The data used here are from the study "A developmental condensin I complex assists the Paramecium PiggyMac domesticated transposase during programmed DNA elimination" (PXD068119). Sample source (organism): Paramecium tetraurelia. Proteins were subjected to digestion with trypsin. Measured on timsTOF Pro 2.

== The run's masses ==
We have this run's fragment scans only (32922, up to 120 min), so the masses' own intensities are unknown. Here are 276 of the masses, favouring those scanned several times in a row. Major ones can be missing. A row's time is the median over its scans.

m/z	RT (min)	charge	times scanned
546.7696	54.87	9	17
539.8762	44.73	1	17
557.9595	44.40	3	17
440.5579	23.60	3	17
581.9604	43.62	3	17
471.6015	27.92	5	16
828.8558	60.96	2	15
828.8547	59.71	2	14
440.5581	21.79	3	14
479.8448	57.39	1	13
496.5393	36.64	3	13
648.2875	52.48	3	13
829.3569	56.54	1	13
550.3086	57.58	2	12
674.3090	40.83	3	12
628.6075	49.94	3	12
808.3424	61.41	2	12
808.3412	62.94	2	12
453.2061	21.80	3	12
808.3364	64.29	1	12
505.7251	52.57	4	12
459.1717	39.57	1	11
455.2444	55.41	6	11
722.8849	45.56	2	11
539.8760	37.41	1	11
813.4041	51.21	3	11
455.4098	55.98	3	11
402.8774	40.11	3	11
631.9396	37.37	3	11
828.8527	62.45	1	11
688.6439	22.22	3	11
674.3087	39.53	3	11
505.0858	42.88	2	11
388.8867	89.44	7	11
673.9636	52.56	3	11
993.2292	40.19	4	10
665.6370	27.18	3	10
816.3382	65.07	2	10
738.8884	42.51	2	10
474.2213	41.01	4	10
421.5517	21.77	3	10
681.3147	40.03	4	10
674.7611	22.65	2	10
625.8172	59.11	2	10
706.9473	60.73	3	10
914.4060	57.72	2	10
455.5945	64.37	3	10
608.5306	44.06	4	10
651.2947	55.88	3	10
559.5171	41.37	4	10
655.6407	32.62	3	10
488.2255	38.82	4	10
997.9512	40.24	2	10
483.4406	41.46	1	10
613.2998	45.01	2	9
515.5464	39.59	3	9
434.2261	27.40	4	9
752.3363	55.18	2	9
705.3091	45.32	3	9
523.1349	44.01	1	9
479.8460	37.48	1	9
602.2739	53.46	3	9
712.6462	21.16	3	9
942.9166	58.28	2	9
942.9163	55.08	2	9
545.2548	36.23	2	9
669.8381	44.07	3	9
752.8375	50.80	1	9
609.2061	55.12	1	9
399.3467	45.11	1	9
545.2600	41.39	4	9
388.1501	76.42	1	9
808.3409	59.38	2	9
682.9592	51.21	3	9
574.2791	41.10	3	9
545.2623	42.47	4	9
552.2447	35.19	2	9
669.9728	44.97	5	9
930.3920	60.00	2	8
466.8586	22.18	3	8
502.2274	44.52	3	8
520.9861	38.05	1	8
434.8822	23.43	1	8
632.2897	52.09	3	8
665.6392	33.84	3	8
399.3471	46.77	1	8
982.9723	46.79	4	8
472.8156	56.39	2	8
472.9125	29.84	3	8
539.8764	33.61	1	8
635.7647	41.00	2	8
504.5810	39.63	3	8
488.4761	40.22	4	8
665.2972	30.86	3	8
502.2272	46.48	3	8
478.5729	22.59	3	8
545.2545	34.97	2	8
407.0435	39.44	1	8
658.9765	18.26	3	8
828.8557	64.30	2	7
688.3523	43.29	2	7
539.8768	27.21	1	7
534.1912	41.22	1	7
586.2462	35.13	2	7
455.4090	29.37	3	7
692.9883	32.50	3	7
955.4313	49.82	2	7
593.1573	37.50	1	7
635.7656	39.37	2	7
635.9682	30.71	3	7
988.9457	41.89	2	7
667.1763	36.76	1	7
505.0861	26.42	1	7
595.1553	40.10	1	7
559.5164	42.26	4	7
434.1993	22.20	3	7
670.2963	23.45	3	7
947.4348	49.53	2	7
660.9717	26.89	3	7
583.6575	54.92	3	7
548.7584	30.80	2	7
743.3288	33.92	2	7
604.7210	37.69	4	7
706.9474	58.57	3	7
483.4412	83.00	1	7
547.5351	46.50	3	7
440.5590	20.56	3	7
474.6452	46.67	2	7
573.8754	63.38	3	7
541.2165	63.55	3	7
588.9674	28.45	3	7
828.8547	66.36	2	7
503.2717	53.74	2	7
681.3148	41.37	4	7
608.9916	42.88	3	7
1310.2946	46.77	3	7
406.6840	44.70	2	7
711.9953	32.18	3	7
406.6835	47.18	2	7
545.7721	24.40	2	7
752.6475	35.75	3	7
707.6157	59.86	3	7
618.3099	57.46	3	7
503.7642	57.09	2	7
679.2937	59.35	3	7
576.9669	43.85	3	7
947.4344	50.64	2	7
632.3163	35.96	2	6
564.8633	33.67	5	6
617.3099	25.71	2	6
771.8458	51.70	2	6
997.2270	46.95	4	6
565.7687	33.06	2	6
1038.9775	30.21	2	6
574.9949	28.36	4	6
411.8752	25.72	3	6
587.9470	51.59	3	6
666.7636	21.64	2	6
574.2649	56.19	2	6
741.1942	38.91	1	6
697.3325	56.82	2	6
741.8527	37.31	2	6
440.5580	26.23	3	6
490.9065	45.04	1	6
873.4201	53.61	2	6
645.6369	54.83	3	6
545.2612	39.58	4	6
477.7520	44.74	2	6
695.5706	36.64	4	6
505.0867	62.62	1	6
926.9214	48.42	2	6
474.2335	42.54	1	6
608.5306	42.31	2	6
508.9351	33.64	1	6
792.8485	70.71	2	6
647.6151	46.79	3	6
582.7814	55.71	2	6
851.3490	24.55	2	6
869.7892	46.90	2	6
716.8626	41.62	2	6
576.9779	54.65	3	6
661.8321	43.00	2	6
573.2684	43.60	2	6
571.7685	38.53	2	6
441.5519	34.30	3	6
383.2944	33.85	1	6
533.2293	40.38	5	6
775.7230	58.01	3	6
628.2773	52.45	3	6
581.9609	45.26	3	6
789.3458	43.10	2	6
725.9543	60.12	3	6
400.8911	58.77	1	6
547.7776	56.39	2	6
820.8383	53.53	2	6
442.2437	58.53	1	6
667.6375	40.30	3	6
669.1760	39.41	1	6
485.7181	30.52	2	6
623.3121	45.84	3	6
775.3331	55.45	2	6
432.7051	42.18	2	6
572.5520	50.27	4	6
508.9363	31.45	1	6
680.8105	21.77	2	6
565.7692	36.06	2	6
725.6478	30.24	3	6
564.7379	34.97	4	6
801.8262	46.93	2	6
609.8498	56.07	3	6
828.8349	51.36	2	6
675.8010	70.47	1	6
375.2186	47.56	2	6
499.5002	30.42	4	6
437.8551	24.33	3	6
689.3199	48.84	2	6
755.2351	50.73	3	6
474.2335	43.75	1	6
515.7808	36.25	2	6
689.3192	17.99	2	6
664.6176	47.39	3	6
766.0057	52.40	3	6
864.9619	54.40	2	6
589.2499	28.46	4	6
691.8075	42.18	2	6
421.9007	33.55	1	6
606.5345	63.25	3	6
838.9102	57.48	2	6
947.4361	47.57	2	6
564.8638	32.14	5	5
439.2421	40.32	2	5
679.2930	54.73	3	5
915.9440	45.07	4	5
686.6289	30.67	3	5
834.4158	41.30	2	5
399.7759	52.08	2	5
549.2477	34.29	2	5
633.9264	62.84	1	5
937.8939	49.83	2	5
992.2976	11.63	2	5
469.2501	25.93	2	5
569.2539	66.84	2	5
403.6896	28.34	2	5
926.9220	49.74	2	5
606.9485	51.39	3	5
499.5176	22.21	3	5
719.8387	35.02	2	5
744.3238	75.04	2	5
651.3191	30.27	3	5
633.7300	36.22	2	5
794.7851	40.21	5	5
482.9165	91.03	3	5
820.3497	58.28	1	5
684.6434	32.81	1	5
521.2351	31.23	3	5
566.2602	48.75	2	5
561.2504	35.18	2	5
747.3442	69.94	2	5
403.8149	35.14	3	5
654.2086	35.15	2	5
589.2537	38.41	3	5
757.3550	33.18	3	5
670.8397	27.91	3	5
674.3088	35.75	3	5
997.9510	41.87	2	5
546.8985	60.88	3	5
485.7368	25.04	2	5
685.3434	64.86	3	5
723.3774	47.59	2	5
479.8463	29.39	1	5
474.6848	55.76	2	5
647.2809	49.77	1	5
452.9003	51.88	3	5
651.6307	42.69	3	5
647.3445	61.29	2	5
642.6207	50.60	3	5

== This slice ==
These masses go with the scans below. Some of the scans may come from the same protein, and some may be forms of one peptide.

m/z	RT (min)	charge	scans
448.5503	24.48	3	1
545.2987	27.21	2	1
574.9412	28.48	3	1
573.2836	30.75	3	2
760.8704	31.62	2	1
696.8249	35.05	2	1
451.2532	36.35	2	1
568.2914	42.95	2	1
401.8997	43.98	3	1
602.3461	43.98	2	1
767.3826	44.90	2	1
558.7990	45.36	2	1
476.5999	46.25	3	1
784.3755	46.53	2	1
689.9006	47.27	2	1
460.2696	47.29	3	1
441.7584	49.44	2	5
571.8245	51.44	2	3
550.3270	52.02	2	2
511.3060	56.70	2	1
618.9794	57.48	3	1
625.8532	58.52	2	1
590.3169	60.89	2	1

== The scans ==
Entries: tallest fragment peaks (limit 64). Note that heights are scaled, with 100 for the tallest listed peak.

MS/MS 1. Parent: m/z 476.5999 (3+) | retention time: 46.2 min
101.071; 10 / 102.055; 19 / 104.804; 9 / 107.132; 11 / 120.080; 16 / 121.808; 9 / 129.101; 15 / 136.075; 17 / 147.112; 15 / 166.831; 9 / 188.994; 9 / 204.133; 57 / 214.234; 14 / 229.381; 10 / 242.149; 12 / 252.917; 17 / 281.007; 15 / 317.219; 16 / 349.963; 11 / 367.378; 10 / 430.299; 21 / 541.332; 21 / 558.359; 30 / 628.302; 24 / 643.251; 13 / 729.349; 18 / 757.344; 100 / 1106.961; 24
Fragment assignments:
- 147.11: y1 +K
- 204.13: y2 +G
- 317.22: y3 +I
- 430.30: y4 +I
- 558.36: y5 +Q
- 628.30: b5
- 757.34: b6 +E
- 129.10: y1-18
- 541.33: y5-17
- 102.06: a1
- 729.35: a6
- 242.15: internal LQ
- 101.07: imm(Q)
Likeliest peptide: ERLDNELQIIGK - 0.99
From: Small ribosomal subunit protein uS4 (GSPATT00000232001, Q6BFU7)

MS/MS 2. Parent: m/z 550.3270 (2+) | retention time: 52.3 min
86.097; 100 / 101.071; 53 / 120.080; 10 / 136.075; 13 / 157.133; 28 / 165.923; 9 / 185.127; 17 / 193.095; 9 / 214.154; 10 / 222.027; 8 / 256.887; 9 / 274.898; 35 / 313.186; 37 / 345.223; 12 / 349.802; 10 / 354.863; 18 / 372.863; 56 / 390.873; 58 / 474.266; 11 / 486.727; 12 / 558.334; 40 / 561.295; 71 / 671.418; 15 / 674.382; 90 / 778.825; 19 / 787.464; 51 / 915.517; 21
Fragment assignments:
- 561.30: y4
- 674.38: y5 +L
- 787.46: y6 +I
- 915.52: y7 +Q
- 185.13: b2 +AL
- 313.19: b3 +Q
- 157.13: a2
- 86.10: imm(L/I)
- 101.07: imm(Q)
Likeliest peptide: ALQILREEK - 0.98
From: Uncharacterized protein (GSPATT00038909001, A0CRZ2)

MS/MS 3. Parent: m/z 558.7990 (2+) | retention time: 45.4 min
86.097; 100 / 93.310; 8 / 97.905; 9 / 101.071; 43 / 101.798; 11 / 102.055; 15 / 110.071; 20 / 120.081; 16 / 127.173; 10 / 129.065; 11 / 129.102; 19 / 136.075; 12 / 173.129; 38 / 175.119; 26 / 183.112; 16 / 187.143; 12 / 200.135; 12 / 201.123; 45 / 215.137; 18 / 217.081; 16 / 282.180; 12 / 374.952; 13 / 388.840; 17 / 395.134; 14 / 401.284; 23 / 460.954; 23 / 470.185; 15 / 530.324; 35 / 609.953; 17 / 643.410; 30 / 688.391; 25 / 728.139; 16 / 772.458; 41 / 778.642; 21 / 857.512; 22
Fragment assignments:
- 175.12: y1 +R
- 401.28: y3 +IL
- 530.32: y4 +E
- 643.41: y5 +I
- 772.46: y6 +E
- 217.08: b2 +TD
- 86.10: imm(L/I)
- 101.07: imm(Q)
- 102.06: imm(E)
Likeliest peptide: TDQEIEILR - 0.99
From: Xaa-Pro dipeptidase (GSPATT00009691001, A0CRF9)

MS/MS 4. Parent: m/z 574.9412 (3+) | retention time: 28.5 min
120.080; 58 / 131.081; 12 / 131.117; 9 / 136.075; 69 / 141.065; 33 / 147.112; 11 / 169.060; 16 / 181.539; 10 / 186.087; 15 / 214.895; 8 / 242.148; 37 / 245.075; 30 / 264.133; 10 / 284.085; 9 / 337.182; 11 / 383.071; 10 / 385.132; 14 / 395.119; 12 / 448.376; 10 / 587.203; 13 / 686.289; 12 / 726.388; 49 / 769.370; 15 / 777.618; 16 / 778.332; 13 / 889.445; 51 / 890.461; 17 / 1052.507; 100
Fragment assignments:
- 147.11: y1 +K
- 726.39: y6
- 889.45: y7 +Y
- 1052.51: y8 +Y
- 769.37: y12^2
- 186.09: b2 +AN
- 169.06: b2-17
- 284.09: b3-17
- 242.15: internal LQ
- 245.08: internal DE
- 136.08: imm(Y)
Likeliest peptide: ANDELQYYGTH[Carbamidomethyl]VQK - 0.35
From: Chromosome undetermined scaffold_11, whole genome shotgun sequence (GSPATT00001149001, A0BIC4), if the peptide is right

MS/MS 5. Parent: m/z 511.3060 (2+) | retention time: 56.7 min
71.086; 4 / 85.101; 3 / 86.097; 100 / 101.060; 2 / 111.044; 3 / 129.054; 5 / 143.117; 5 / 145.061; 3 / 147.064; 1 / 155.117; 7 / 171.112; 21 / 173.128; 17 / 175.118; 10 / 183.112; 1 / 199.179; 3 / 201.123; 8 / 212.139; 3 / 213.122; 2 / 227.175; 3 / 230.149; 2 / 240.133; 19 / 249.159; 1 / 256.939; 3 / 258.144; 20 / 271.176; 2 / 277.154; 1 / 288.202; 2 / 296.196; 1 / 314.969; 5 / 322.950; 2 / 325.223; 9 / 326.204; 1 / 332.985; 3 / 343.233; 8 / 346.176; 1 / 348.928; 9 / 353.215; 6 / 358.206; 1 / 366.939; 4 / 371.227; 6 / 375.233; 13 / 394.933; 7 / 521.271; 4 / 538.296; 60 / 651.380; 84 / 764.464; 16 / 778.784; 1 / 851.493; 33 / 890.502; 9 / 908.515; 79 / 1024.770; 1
Fragment assignments:
- 175.12: y1 +R
- 288.20: y2 +L
- 375.23: y3 +S
- 538.30: y4 +Y
- 651.38: y5 +L
- 764.46: y6 +I
- 851.49: y7 +S
- 908.52: y8 +G
- 171.11: b2 +IG
- 258.14: b3 +S
- 371.23: b4 +I
- 271.18: y2-17
- 358.21: y3-17
- 521.27: y4-17
- 890.50: y8-18
- 240.13: b3-18
- 353.22: b4-18
- 143.12: a2
- 230.15: a3
- 343.23: a4
- 145.06: internal GS
- 173.13: internal SI-28
- 183.11: internal SI-18
- 199.18: internal IL-28
- 201.12: internal SI
- 227.18: internal IL
- 249.16: internal LY-28
- 277.15: internal LY
- 86.10: imm(L/I)
Likeliest peptide: IGSILYSLR - 0.99
From: Chromosome undetermined scaffold_11, whole genome shotgun sequence (GSPATT00001149001, A0BIC4)

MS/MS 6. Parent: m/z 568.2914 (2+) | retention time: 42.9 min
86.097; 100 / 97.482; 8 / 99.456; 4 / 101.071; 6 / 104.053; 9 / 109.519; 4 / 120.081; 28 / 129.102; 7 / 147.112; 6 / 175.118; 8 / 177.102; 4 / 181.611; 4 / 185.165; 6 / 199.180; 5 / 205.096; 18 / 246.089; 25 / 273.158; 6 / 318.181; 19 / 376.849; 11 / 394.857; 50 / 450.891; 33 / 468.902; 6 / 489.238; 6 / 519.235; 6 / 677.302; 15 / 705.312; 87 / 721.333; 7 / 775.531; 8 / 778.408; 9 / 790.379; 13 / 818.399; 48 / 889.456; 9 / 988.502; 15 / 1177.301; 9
Fragment assignments:
- 175.12: y1 +R
- 489.24: y3 +QE[Carbamidomethyl]
- 705.31: y5 +SE
- 818.40: y6 +L
- 988.50: y8 +GL
- 205.10: b2 +FG
- 318.18: b3 +L
- 177.10: a2
- 86.10: imm(L/I)
- 101.07: imm(Q)
- 120.08: imm(F)
Likeliest peptide: FGLLSEQE[Carbamidomethyl]R - 0.70
From: Small ribosomal subunit protein uS4 (GSPATT00000232001, Q6BFU7), if the peptide is right

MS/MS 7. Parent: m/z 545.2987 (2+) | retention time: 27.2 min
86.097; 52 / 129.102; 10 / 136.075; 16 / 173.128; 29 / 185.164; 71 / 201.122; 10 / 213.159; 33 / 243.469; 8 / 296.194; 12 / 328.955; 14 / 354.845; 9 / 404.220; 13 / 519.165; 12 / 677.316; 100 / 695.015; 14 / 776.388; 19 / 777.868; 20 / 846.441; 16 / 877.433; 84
Fragment assignments:
- 404.22: y4
- 677.32: y7 +SAD
- 776.39: y8 +V
- 877.43: y9 +T
- 213.16: b2 +LV
- 296.19: b3-18
- 185.16: a2
- 173.13: internal VT-28
- 201.12: internal VT
- 86.10: imm(L/I)
Likeliest peptide: LVTVSADATGR - 0.90
From: Uncharacterized protein (GSPATT00033053001, A0BXD3)

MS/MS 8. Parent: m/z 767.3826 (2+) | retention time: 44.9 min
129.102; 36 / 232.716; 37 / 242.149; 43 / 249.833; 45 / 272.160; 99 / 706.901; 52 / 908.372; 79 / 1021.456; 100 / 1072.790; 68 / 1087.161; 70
Fragment assignments:
- 908.37: y7
- 1021.46: y8 +L
- 272.16: b3 +SAL
- 129.10: y1-18
- 242.15: internal LQ
Likeliest peptide: SALLQLC[Carbamidomethyl]EQQDTK - 0.90
From: RAP domain-containing protein (GSPATT00013473001, A0D4Q9)

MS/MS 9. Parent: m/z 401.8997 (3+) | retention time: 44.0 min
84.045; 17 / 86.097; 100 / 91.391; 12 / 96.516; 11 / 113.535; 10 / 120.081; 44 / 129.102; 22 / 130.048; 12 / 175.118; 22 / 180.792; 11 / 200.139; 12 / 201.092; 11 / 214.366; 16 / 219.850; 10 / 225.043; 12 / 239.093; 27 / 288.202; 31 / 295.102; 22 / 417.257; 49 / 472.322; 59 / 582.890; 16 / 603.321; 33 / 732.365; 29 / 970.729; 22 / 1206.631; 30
Fragment assignments:
- 175.12: y1 +R
- 288.20: y2 +I
- 472.32: y4 +AL
- 417.26: b3 +RLF
- 603.32: b5 +EG
- 732.37: b6 +E
- 84.05: imm(E-18)
- 86.10: imm(L/I)
- 120.08: imm(F)
Likeliest peptide: RLFEGEALIR - 0.99
From: Small ribosomal subunit protein uS4 (GSPATT00000232001, Q6BFU7)

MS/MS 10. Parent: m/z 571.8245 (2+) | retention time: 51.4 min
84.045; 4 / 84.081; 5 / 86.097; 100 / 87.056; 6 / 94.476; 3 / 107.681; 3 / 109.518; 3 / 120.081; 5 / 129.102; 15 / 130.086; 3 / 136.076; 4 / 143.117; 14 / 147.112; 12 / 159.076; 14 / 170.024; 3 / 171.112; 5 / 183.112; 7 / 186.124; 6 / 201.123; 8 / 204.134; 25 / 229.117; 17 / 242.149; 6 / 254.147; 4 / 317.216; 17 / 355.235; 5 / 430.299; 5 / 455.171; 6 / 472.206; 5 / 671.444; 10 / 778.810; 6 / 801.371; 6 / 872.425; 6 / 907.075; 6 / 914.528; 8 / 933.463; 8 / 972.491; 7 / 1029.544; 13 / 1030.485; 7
Compared with scan 1, the neutral mass is about 285.14 Da lighter. The peaks in common include scan 1's y1, y2, y3 and y4. Moved by the same mass: scan 1's b6 to 472.21 (b4 here).
Fragment assignments:
- 147.11: y1 +K
- 204.13: y2 +G
- 317.22: y3 +I
- 430.30: y4 +I
- 671.44: y6 +LQ
- 914.53: y8 +NE
- 1029.54: y9 +D
- 229.12: b2 +LD
- 472.21: b4 +NE
- 129.10: y1-18
- 130.09: y1-17
- 186.12: y2-18
- 455.17: b4-17
- 201.12: a2
- 143.12: internal IG-28
- 171.11: internal IG
- 242.15: internal LQ
- 355.24: internal LQI
- 84.05: imm(E-18)
- 84.08: imm(K-17)
- 86.10: imm(L/I)
- 87.06: imm(N)
Likeliest peptide: LDNELQIIGK - 0.99
From: Small ribosomal subunit protein uS4 (GSPATT00000232001, Q6BFU7)

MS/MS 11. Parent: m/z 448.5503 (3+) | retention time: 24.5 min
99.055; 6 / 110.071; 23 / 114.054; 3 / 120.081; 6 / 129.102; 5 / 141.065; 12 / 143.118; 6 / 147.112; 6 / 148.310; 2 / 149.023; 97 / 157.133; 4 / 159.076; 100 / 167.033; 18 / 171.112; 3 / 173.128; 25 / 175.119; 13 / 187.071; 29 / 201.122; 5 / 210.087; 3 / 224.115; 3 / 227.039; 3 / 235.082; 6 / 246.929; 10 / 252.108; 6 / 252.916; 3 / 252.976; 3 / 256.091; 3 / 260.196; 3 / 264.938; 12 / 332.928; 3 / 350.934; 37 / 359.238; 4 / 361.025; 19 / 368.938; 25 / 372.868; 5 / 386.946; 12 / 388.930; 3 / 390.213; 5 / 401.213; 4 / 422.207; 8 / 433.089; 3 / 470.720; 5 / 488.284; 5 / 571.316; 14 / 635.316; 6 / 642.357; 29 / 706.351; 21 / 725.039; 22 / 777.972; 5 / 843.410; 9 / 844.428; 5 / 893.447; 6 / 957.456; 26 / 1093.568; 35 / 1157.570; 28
Fragment assignments:
- 175.12: y1 +R
- 359.24: y3 +AL
- 488.28: y4 +E
- 635.32: y5 +M[Oxidation]
- 706.35: y6 +A
- 843.41: y7 +H
- 422.21: y7^2
- 957.46: y8 +N
- 1157.57: y10 +SI
- 187.07: b2 +DA
- 571.32: y5-64
- 642.36: y6-64
- 390.21: y7-64^2
- 470.72: y8-17^2
- 1093.57: y10-64
- 256.09: b3-18
- 159.08: a2
- 110.07: imm(H)
Likeliest peptide: DASINHAM[Oxidation]EALR - 0.99
From: Chromosome undetermined scaffold_11, whole genome shotgun sequence (GSPATT00001149001, A0BIC4)

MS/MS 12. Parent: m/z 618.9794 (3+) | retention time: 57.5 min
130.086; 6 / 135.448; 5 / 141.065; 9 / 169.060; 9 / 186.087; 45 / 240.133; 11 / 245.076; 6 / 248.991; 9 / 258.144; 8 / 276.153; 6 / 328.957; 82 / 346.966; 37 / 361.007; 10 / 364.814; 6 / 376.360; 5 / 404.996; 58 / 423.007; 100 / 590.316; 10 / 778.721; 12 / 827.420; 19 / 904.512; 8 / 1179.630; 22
Fragment assignments:
- 276.15: y2 +EK
- 827.42: y7
- 1179.63: y11
- 590.32: y11^2
- 186.09: b2 +AN
- 130.09: y1-17
- 258.14: y2-18
- 169.06: b2-17
- 240.13: internal PAA
Likeliest peptide: ANVDEFPAAIHIVSDEK - 0.90
From: Chromosome undetermined scaffold_11, whole genome shotgun sequence (GSPATT00001149001, A0BIC4)

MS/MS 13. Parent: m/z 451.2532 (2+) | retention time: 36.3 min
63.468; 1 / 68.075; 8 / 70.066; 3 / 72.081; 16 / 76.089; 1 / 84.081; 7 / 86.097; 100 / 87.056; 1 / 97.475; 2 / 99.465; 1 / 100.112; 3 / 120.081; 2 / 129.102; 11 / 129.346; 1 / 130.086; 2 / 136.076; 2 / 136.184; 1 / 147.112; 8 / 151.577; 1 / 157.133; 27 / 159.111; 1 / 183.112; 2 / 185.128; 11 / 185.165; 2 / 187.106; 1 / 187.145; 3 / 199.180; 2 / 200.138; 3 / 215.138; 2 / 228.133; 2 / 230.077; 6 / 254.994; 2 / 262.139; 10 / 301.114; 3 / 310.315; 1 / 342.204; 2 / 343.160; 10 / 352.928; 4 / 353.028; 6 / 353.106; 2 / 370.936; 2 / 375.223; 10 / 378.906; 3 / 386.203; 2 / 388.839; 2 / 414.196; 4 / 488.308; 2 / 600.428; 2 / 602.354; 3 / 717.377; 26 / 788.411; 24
Fragment assignments:
- 147.11: y1 +K
- 262.14: y2 +D
- 375.22: y3 +L
- 488.31: y4 +L
- 602.35: y5 +N
- 717.38: y6 +D
- 788.41: y7 +A
- 185.13: b2 +LA
- 414.20: b4 +DN
- 129.10: y1-18
- 130.09: y1-17
- 157.13: a2
- 386.20: a4
- 200.14: internal NL-28
- 228.13: internal NL
- 230.08: internal DN
- 301.11: internal ADN
- 342.20: internal LLD
- 343.16: internal DNL
- 84.08: imm(K-17)
- 86.10: imm(L/I)
- 87.06: imm(N)
Likeliest peptide: LADNLLDK - 0.99
From: Chromosome undetermined scaffold_25, whole genome shotgun sequence (NOWA4, Q3SD93)

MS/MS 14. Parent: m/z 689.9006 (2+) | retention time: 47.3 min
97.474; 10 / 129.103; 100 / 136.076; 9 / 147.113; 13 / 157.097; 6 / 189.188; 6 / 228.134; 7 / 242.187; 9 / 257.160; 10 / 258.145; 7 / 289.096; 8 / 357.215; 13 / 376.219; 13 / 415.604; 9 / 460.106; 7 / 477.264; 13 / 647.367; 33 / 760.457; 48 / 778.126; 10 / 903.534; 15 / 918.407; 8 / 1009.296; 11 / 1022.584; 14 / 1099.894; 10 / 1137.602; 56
Fragment assignments:
- 147.11: y1 +K
- 376.22: y3 +TQ
- 477.26: y4 +T
- 647.37: y6 +GL
- 760.46: y7 +L
- 1022.58: y9 +YV
- 1137.60: y10 +D
- 242.19: b2 +KL
- 357.22: b3 +D
- 129.10: y1-18
- 257.16: y2-18
- 258.15: y2-17
- 136.08: imm(Y)
Likeliest peptide: KLDYVLGLTTQK - 0.99
From: Small ribosomal subunit protein uS4 (GSPATT00000232001, Q6BFU7)

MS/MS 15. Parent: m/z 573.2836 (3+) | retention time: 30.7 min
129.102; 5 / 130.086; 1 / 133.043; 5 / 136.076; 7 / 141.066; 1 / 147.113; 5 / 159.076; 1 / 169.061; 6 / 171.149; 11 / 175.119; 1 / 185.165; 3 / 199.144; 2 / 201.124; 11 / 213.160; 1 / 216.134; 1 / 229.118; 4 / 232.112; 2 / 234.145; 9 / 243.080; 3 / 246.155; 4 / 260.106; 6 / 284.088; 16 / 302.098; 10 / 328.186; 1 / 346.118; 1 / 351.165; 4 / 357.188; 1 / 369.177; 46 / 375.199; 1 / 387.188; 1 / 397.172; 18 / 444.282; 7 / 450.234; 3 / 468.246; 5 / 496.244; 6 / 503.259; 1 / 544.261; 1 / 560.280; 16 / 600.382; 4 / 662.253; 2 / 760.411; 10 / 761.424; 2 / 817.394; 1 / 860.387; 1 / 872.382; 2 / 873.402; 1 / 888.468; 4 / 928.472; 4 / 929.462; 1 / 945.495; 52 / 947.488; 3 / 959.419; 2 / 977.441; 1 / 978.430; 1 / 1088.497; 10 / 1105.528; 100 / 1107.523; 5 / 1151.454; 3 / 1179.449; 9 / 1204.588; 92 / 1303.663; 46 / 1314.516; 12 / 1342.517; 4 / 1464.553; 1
Fragment assignments:
- 147.11: y1 +K
- 234.15: y2 +S
- 444.28: y4 +PL
- 600.38: y5 +R
- 760.41: y6 +C[Carbamidomethyl]
- 888.47: y7 +Q
- 945.50: y8 +G
- 1105.53: y9 +C[Carbamidomethyl]
- 1204.59: y10 +V
- 1303.66: y11 +V
- 302.10: b3 +EGD
- 129.10: y1-18
- 130.09: y1-17
- 216.13: y2-18
- 928.47: y8-17
- 1088.50: y9-17
- 544.26: y9-18^2
- 169.06: b2-18
- 284.09: b3-18
- 397.17: b4-18
- 496.24: b5-18
- 159.08: a2
- 171.15: internal VV-28
- 185.17: internal IV-28
- 199.14: internal VV
- 201.12: internal LS
- 213.16: internal IV
- 229.12: internal DI
- 232.11: internal VC[Carbamidomethyl]-28
- 260.11: internal VC[Carbamidomethyl]
- 328.19: internal DIV
- 346.12: internal C[Carbamidomethyl]GQ
- 133.04: imm(C(cam))
Likeliest peptide: EGDIVVC[Carbamidomethyl]GQC[Carbamidomethyl]RPLSK - 0.99
From: Small ribosomal subunit protein uS17 N-terminal domain-containing protein (GSPATT00032470001, A0BVQ1)

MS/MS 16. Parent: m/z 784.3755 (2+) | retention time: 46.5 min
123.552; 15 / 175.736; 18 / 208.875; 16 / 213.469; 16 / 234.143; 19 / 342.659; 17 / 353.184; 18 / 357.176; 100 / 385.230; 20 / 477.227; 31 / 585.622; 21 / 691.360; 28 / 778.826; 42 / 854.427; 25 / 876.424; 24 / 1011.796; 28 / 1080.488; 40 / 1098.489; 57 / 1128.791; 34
Fragment assignments:
- 234.14: y2 +SK
- 477.23: y4 +EN
- 691.36: y6 +TI
- 854.43: y7 +Y
- 1098.49: y9 +ED
- 357.18: b3 +IDQ
- 1080.49: y9-18
Likeliest peptide: IDQIEDYTIENSK - 0.99
From: Chromosome undetermined scaffold_25, whole genome shotgun sequence (NOWA4, Q3SD93)

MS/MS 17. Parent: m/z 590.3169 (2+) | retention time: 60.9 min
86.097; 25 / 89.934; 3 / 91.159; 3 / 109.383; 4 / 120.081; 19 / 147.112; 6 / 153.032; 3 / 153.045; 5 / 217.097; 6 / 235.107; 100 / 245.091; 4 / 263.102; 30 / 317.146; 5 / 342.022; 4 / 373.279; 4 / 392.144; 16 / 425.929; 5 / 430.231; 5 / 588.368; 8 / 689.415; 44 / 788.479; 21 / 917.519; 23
Fragment assignments:
- 147.11: y1 +K
- 373.28: y3 +LI
- 588.37: y5 +SQ
- 689.42: y6 +T
- 788.48: y7 +V
- 917.52: y8 +E
- 263.10: b2 +DF
- 392.14: b3 +E
- 245.09: b2-18
- 235.11: a2
- 317.15: internal TSQ
- 86.10: imm(L/I)
- 120.08: imm(F)
Likeliest peptide: DFEVTSQLIK - 0.99
From: Uncharacterized protein (GSPATT00027275001, A0EI07)

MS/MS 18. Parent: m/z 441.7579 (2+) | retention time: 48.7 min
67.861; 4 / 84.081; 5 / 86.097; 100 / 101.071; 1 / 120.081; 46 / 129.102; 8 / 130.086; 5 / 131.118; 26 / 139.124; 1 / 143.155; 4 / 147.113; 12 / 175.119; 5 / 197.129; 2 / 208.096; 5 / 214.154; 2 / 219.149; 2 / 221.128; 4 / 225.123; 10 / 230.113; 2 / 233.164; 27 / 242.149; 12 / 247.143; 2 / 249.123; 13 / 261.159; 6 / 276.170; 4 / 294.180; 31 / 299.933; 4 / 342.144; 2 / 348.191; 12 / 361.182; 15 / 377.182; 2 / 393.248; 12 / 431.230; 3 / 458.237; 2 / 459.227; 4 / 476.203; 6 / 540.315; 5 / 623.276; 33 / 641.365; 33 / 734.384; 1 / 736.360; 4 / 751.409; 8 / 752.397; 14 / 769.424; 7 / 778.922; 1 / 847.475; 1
Fragment assignments:
- 147.11: y1 +K
- 294.18: y2 +F
- 393.25: y3 +V
- 540.32: y4 +F
- 641.37: y5 +T
- 769.42: y6 +Q
- 242.15: b2 +LQ
- 129.10: y1-18
- 130.09: y1-17
- 276.17: y2-18
- 751.41: y6-18
- 752.40: y6-17
- 225.12: b2-17
- 214.15: a2
- 219.15: internal FV-28
- 221.13: internal TF-28
- 230.11: internal QT
- 247.14: internal FV
- 249.12: internal TF
- 348.19: internal TFV
- 377.18: internal QTF
- 84.08: imm(K-17)
- 86.10: imm(L/I)
- 101.07: imm(Q)
- 120.08: imm(F)
Likeliest peptide: LQTFVFK - 0.99
From: Small ribosomal subunit protein uS4 (GSPATT00000232001, Q6BFU7)

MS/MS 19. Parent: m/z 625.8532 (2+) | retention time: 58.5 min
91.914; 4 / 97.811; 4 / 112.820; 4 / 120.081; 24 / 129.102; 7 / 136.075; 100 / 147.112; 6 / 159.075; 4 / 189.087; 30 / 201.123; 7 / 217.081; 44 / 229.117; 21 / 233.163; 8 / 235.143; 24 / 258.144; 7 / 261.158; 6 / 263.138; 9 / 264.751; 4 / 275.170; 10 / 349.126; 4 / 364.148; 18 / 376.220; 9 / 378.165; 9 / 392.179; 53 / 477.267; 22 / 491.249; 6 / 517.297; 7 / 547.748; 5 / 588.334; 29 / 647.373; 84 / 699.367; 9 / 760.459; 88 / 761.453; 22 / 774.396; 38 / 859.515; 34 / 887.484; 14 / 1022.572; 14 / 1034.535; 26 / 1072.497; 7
Relative to scan 14, this peptide measures about 128.09 Da lighter. Recurring here: that scan's y1, y3, y4, y6, y7 and y9. Shifted by that mass: scan 14's b3 to 229.12 (b2 here).
Fragment assignments:
- 147.11: y1 +K
- 275.17: y2 +Q
- 376.22: y3 +T
- 477.27: y4 +T
- 647.37: y6 +GL
- 760.46: y7 +L
- 859.52: y8 +V
- 1022.57: y9 +Y
- 229.12: b2 +LD
- 392.18: b3 +Y
- 491.25: b4 +V
- 129.10: y1-18
- 258.14: y2-17
- 201.12: a2
- 235.14: internal YV-28
- 263.14: internal YV
- 378.17: internal DYV
- 136.08: imm(Y)
Likeliest peptide: LDYVLGLTTQK - 0.99
From: Small ribosomal subunit protein uS4 (GSPATT00000232001, Q6BFU7)

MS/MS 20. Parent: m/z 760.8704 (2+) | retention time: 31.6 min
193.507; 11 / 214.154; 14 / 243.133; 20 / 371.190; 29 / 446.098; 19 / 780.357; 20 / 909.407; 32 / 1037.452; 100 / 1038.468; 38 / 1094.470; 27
Fragment assignments:
- 780.36: y6
- 909.41: y7 +E
- 1037.45: y8 +Q
- 243.13: b2 +IE
- 371.19: b3 +Q
Likeliest peptide: IEQIQEYQEANR - 0.90
From: a variant or close relative of Trichocyst matrix protein (GSPATT00017389001, A0DJ15)

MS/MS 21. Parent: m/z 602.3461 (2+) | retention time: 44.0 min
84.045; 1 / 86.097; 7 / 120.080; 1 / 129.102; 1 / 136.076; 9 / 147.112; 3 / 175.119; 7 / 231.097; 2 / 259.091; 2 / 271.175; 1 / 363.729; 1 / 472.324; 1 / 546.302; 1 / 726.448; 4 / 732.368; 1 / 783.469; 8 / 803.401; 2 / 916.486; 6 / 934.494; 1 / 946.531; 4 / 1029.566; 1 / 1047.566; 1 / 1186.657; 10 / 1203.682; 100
Same neutral mass as scan 9, at another charge and at about the same time. Shared peaks include that scan's b6, y1 and y4.
Fragment assignments:
- 175.12: y1 +R
- 472.32: y4 +ALI
- 934.49: y8
- 1047.57: y9 +L
- 546.30: b4
- 732.37: b6 +GE
- 803.40: b7 +A
- 916.49: b8 +L
- 1029.57: b9 +I
- 271.18: y2-17
- 1203.68: precursor
- 84.05: imm(E-18)
- 86.10: imm(L/I)
- 120.08: imm(F)
Likeliest peptide: RLFEGEALIR - 0.99
From: Small ribosomal subunit protein uS4 (GSPATT00000232001, Q6BFU7)

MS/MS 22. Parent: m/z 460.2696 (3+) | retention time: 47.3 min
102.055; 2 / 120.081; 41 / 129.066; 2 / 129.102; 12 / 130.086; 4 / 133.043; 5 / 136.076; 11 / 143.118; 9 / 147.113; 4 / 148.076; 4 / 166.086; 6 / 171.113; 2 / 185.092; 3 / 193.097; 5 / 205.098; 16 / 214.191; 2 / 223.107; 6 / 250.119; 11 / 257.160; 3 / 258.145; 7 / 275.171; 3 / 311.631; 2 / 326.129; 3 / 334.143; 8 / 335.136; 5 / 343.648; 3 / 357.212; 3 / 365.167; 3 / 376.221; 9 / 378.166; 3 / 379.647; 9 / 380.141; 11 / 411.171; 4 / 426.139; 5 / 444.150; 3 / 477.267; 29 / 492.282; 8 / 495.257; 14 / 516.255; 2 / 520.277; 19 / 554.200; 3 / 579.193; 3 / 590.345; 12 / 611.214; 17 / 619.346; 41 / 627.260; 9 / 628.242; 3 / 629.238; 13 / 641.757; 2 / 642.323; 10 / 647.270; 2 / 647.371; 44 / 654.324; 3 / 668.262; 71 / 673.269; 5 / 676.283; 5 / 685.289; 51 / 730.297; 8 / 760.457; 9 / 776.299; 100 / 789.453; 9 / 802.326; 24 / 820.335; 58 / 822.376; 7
Same neutral mass as scan 14, in a different charge state and at about the same time. The peaks in common include scan 14's b3, y1, y3, y4, y6 and y7.
Fragment assignments:
- 147.11: y1 +K
- 275.17: y2 +Q
- 376.22: y3 +T
- 477.27: y4 +T
- 590.35: y5 +L
- 647.37: y6 +G
- 760.46: y7 +L
- 357.21: b3 +KLD
- 520.28: b4 +Y
- 619.35: b5 +V
- 789.45: b7 +LG
- 129.10: y1-18
- 130.09: y1-17
- 257.16: y2-18
- 258.15: y2-17
- 214.19: a2
- 492.28: a4
- 378.17: internal DYV
- 136.08: imm(Y)
Likeliest peptide: KLDYVLGLTTQK - 0.99
From: Small ribosomal subunit protein uS4 (GSPATT00000232001, Q6BFU7)

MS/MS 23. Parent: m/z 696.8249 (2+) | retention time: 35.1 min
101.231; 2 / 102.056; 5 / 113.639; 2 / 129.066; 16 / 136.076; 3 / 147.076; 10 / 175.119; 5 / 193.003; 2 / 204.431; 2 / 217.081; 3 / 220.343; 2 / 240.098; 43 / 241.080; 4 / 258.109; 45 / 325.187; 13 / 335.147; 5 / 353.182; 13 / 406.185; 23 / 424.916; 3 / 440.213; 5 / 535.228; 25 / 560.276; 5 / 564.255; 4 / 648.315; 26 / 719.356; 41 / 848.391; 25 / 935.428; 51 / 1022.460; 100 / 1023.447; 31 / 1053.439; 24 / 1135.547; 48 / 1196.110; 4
Fragment assignments:
- 175.12: y1 +R
- 335.15: y2 +C[Carbamidomethyl]
- 406.19: y3 +A
- 535.23: y4 +E
- 648.32: y5 +L
- 719.36: y6 +A
- 848.39: y7 +E
- 935.43: y8 +S
- 1022.46: y9 +S
- 1135.55: y10 +I
- 258.11: b2 +EQ
- 240.10: b2-18
- 241.08: b2-17
- 353.18: b3-18
- 440.21: b4-18
- 102.06: a1
- 217.08: internal SE
Likeliest peptide: EQISSEALEAC[Carbamidomethyl]R - 0.99
From: Chromosome undetermined scaffold_11, whole genome shotgun sequence (GSPATT00001149001, A0BIC4)

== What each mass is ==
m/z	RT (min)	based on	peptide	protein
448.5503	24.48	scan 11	DASINHAM[Oxidation]EALR	Chromosome undetermined scaffold_11, whole genome shotgun sequence (A0BIC4)
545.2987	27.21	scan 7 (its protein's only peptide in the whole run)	LVTVSADATGR	Uncharacterized protein (A0BXD3) (rests on one peptide)
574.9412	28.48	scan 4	ANDELQYYGTH[Carbamidomethyl]VQK (only a guess)	Chromosome undetermined scaffold_11, whole genome shotgun sequence (A0BIC4), if the peptide is right
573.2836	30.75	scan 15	EGDIVVC[Carbamidomethyl]GQC[Carbamidomethyl]RPLSK	Small ribosomal subunit protein uS17 N-terminal domain-containing protein (A0BVQ1)
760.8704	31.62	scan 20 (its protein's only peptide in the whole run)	IEQIQEYQEANR	a variant or close relative of Trichocyst matrix protein (A0DJ15) (rests on one peptide)
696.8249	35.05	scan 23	EQISSEALEAC[Carbamidomethyl]R	Chromosome undetermined scaffold_11, whole genome shotgun sequence (A0BIC4)
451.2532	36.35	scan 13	LADNLLDK	NOWA4
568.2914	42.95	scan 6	FGLLSEQE[Carbamidomethyl]R (uncertain)	Small ribosomal subunit protein uS4 (Q6BFU7), if the peptide is right
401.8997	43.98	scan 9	RLFEGEALIR	Small ribosomal subunit protein uS4 (Q6BFU7)
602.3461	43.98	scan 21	RLFEGEALIR	Small ribosomal subunit protein uS4 (Q6BFU7)
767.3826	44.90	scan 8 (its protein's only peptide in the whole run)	SALLQLC[Carbamidomethyl]EQQDTK	RAP domain-containing protein (A0D4Q9) (rests on one peptide)
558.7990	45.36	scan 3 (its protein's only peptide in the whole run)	TDQEIEILR	Xaa-Pro dipeptidase (A0CRF9) (rests on one peptide)
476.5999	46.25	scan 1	ERLDNELQIIGK	Small ribosomal subunit protein uS4 (Q6BFU7)
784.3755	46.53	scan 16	IDQIEDYTIENSK	NOWA4
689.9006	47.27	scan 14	KLDYVLGLTTQK	Small ribosomal subunit protein uS4 (Q6BFU7)
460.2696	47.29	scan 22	KLDYVLGLTTQK	Small ribosomal subunit protein uS4 (Q6BFU7)
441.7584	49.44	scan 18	LQTFVFK	Small ribosomal subunit protein uS4 (Q6BFU7)
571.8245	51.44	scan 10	LDNELQIIGK	Small ribosomal subunit protein uS4 (Q6BFU7)
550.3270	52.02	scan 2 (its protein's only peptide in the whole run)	ALQILREEK	Uncharacterized protein (A0CRZ2) (rests on one peptide)
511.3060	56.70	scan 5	IGSILYSLR	Chromosome undetermined scaffold_11, whole genome shotgun sequence (A0BIC4)
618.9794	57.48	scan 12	ANVDEFPAAIHIVSDEK	Chromosome undetermined scaffold_11, whole genome shotgun sequence (A0BIC4)
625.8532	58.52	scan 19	LDYVLGLTTQK	Small ribosomal subunit protein uS4 (Q6BFU7)
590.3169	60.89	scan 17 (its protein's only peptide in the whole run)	DFEVTSQLIK	Uncharacterized protein (A0EI07) (rests on one peptide)

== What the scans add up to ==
- Scans 1, 9, 10, 14, 18, 19, 21 and 22: 6 peptides of Small ribosomal subunit protein uS4 (GSPATT00000232001, Q6BFU7). These scans cover residues 22-33, 69-78, 92-103 and 109-115 of its 186 residues. Scan 6 may belong here too.
- Scans 5, 11, 12 and 23: 4 peptides of Chromosome undetermined scaffold_11, whole genome shotgun sequence (GSPATT00001149001, A0BIC4). These scans cover residues 41-69, 131-139 and 142-153 of its 217 residues. Scan 4 may belong here too.
- Scans 13 and 16: 2 peptides of Chromosome undetermined scaffold_25, whole genome shotgun sequence (NOWA4, Q3SD93). These scans cover residues 261-273 and 302-309 of its 343 residues.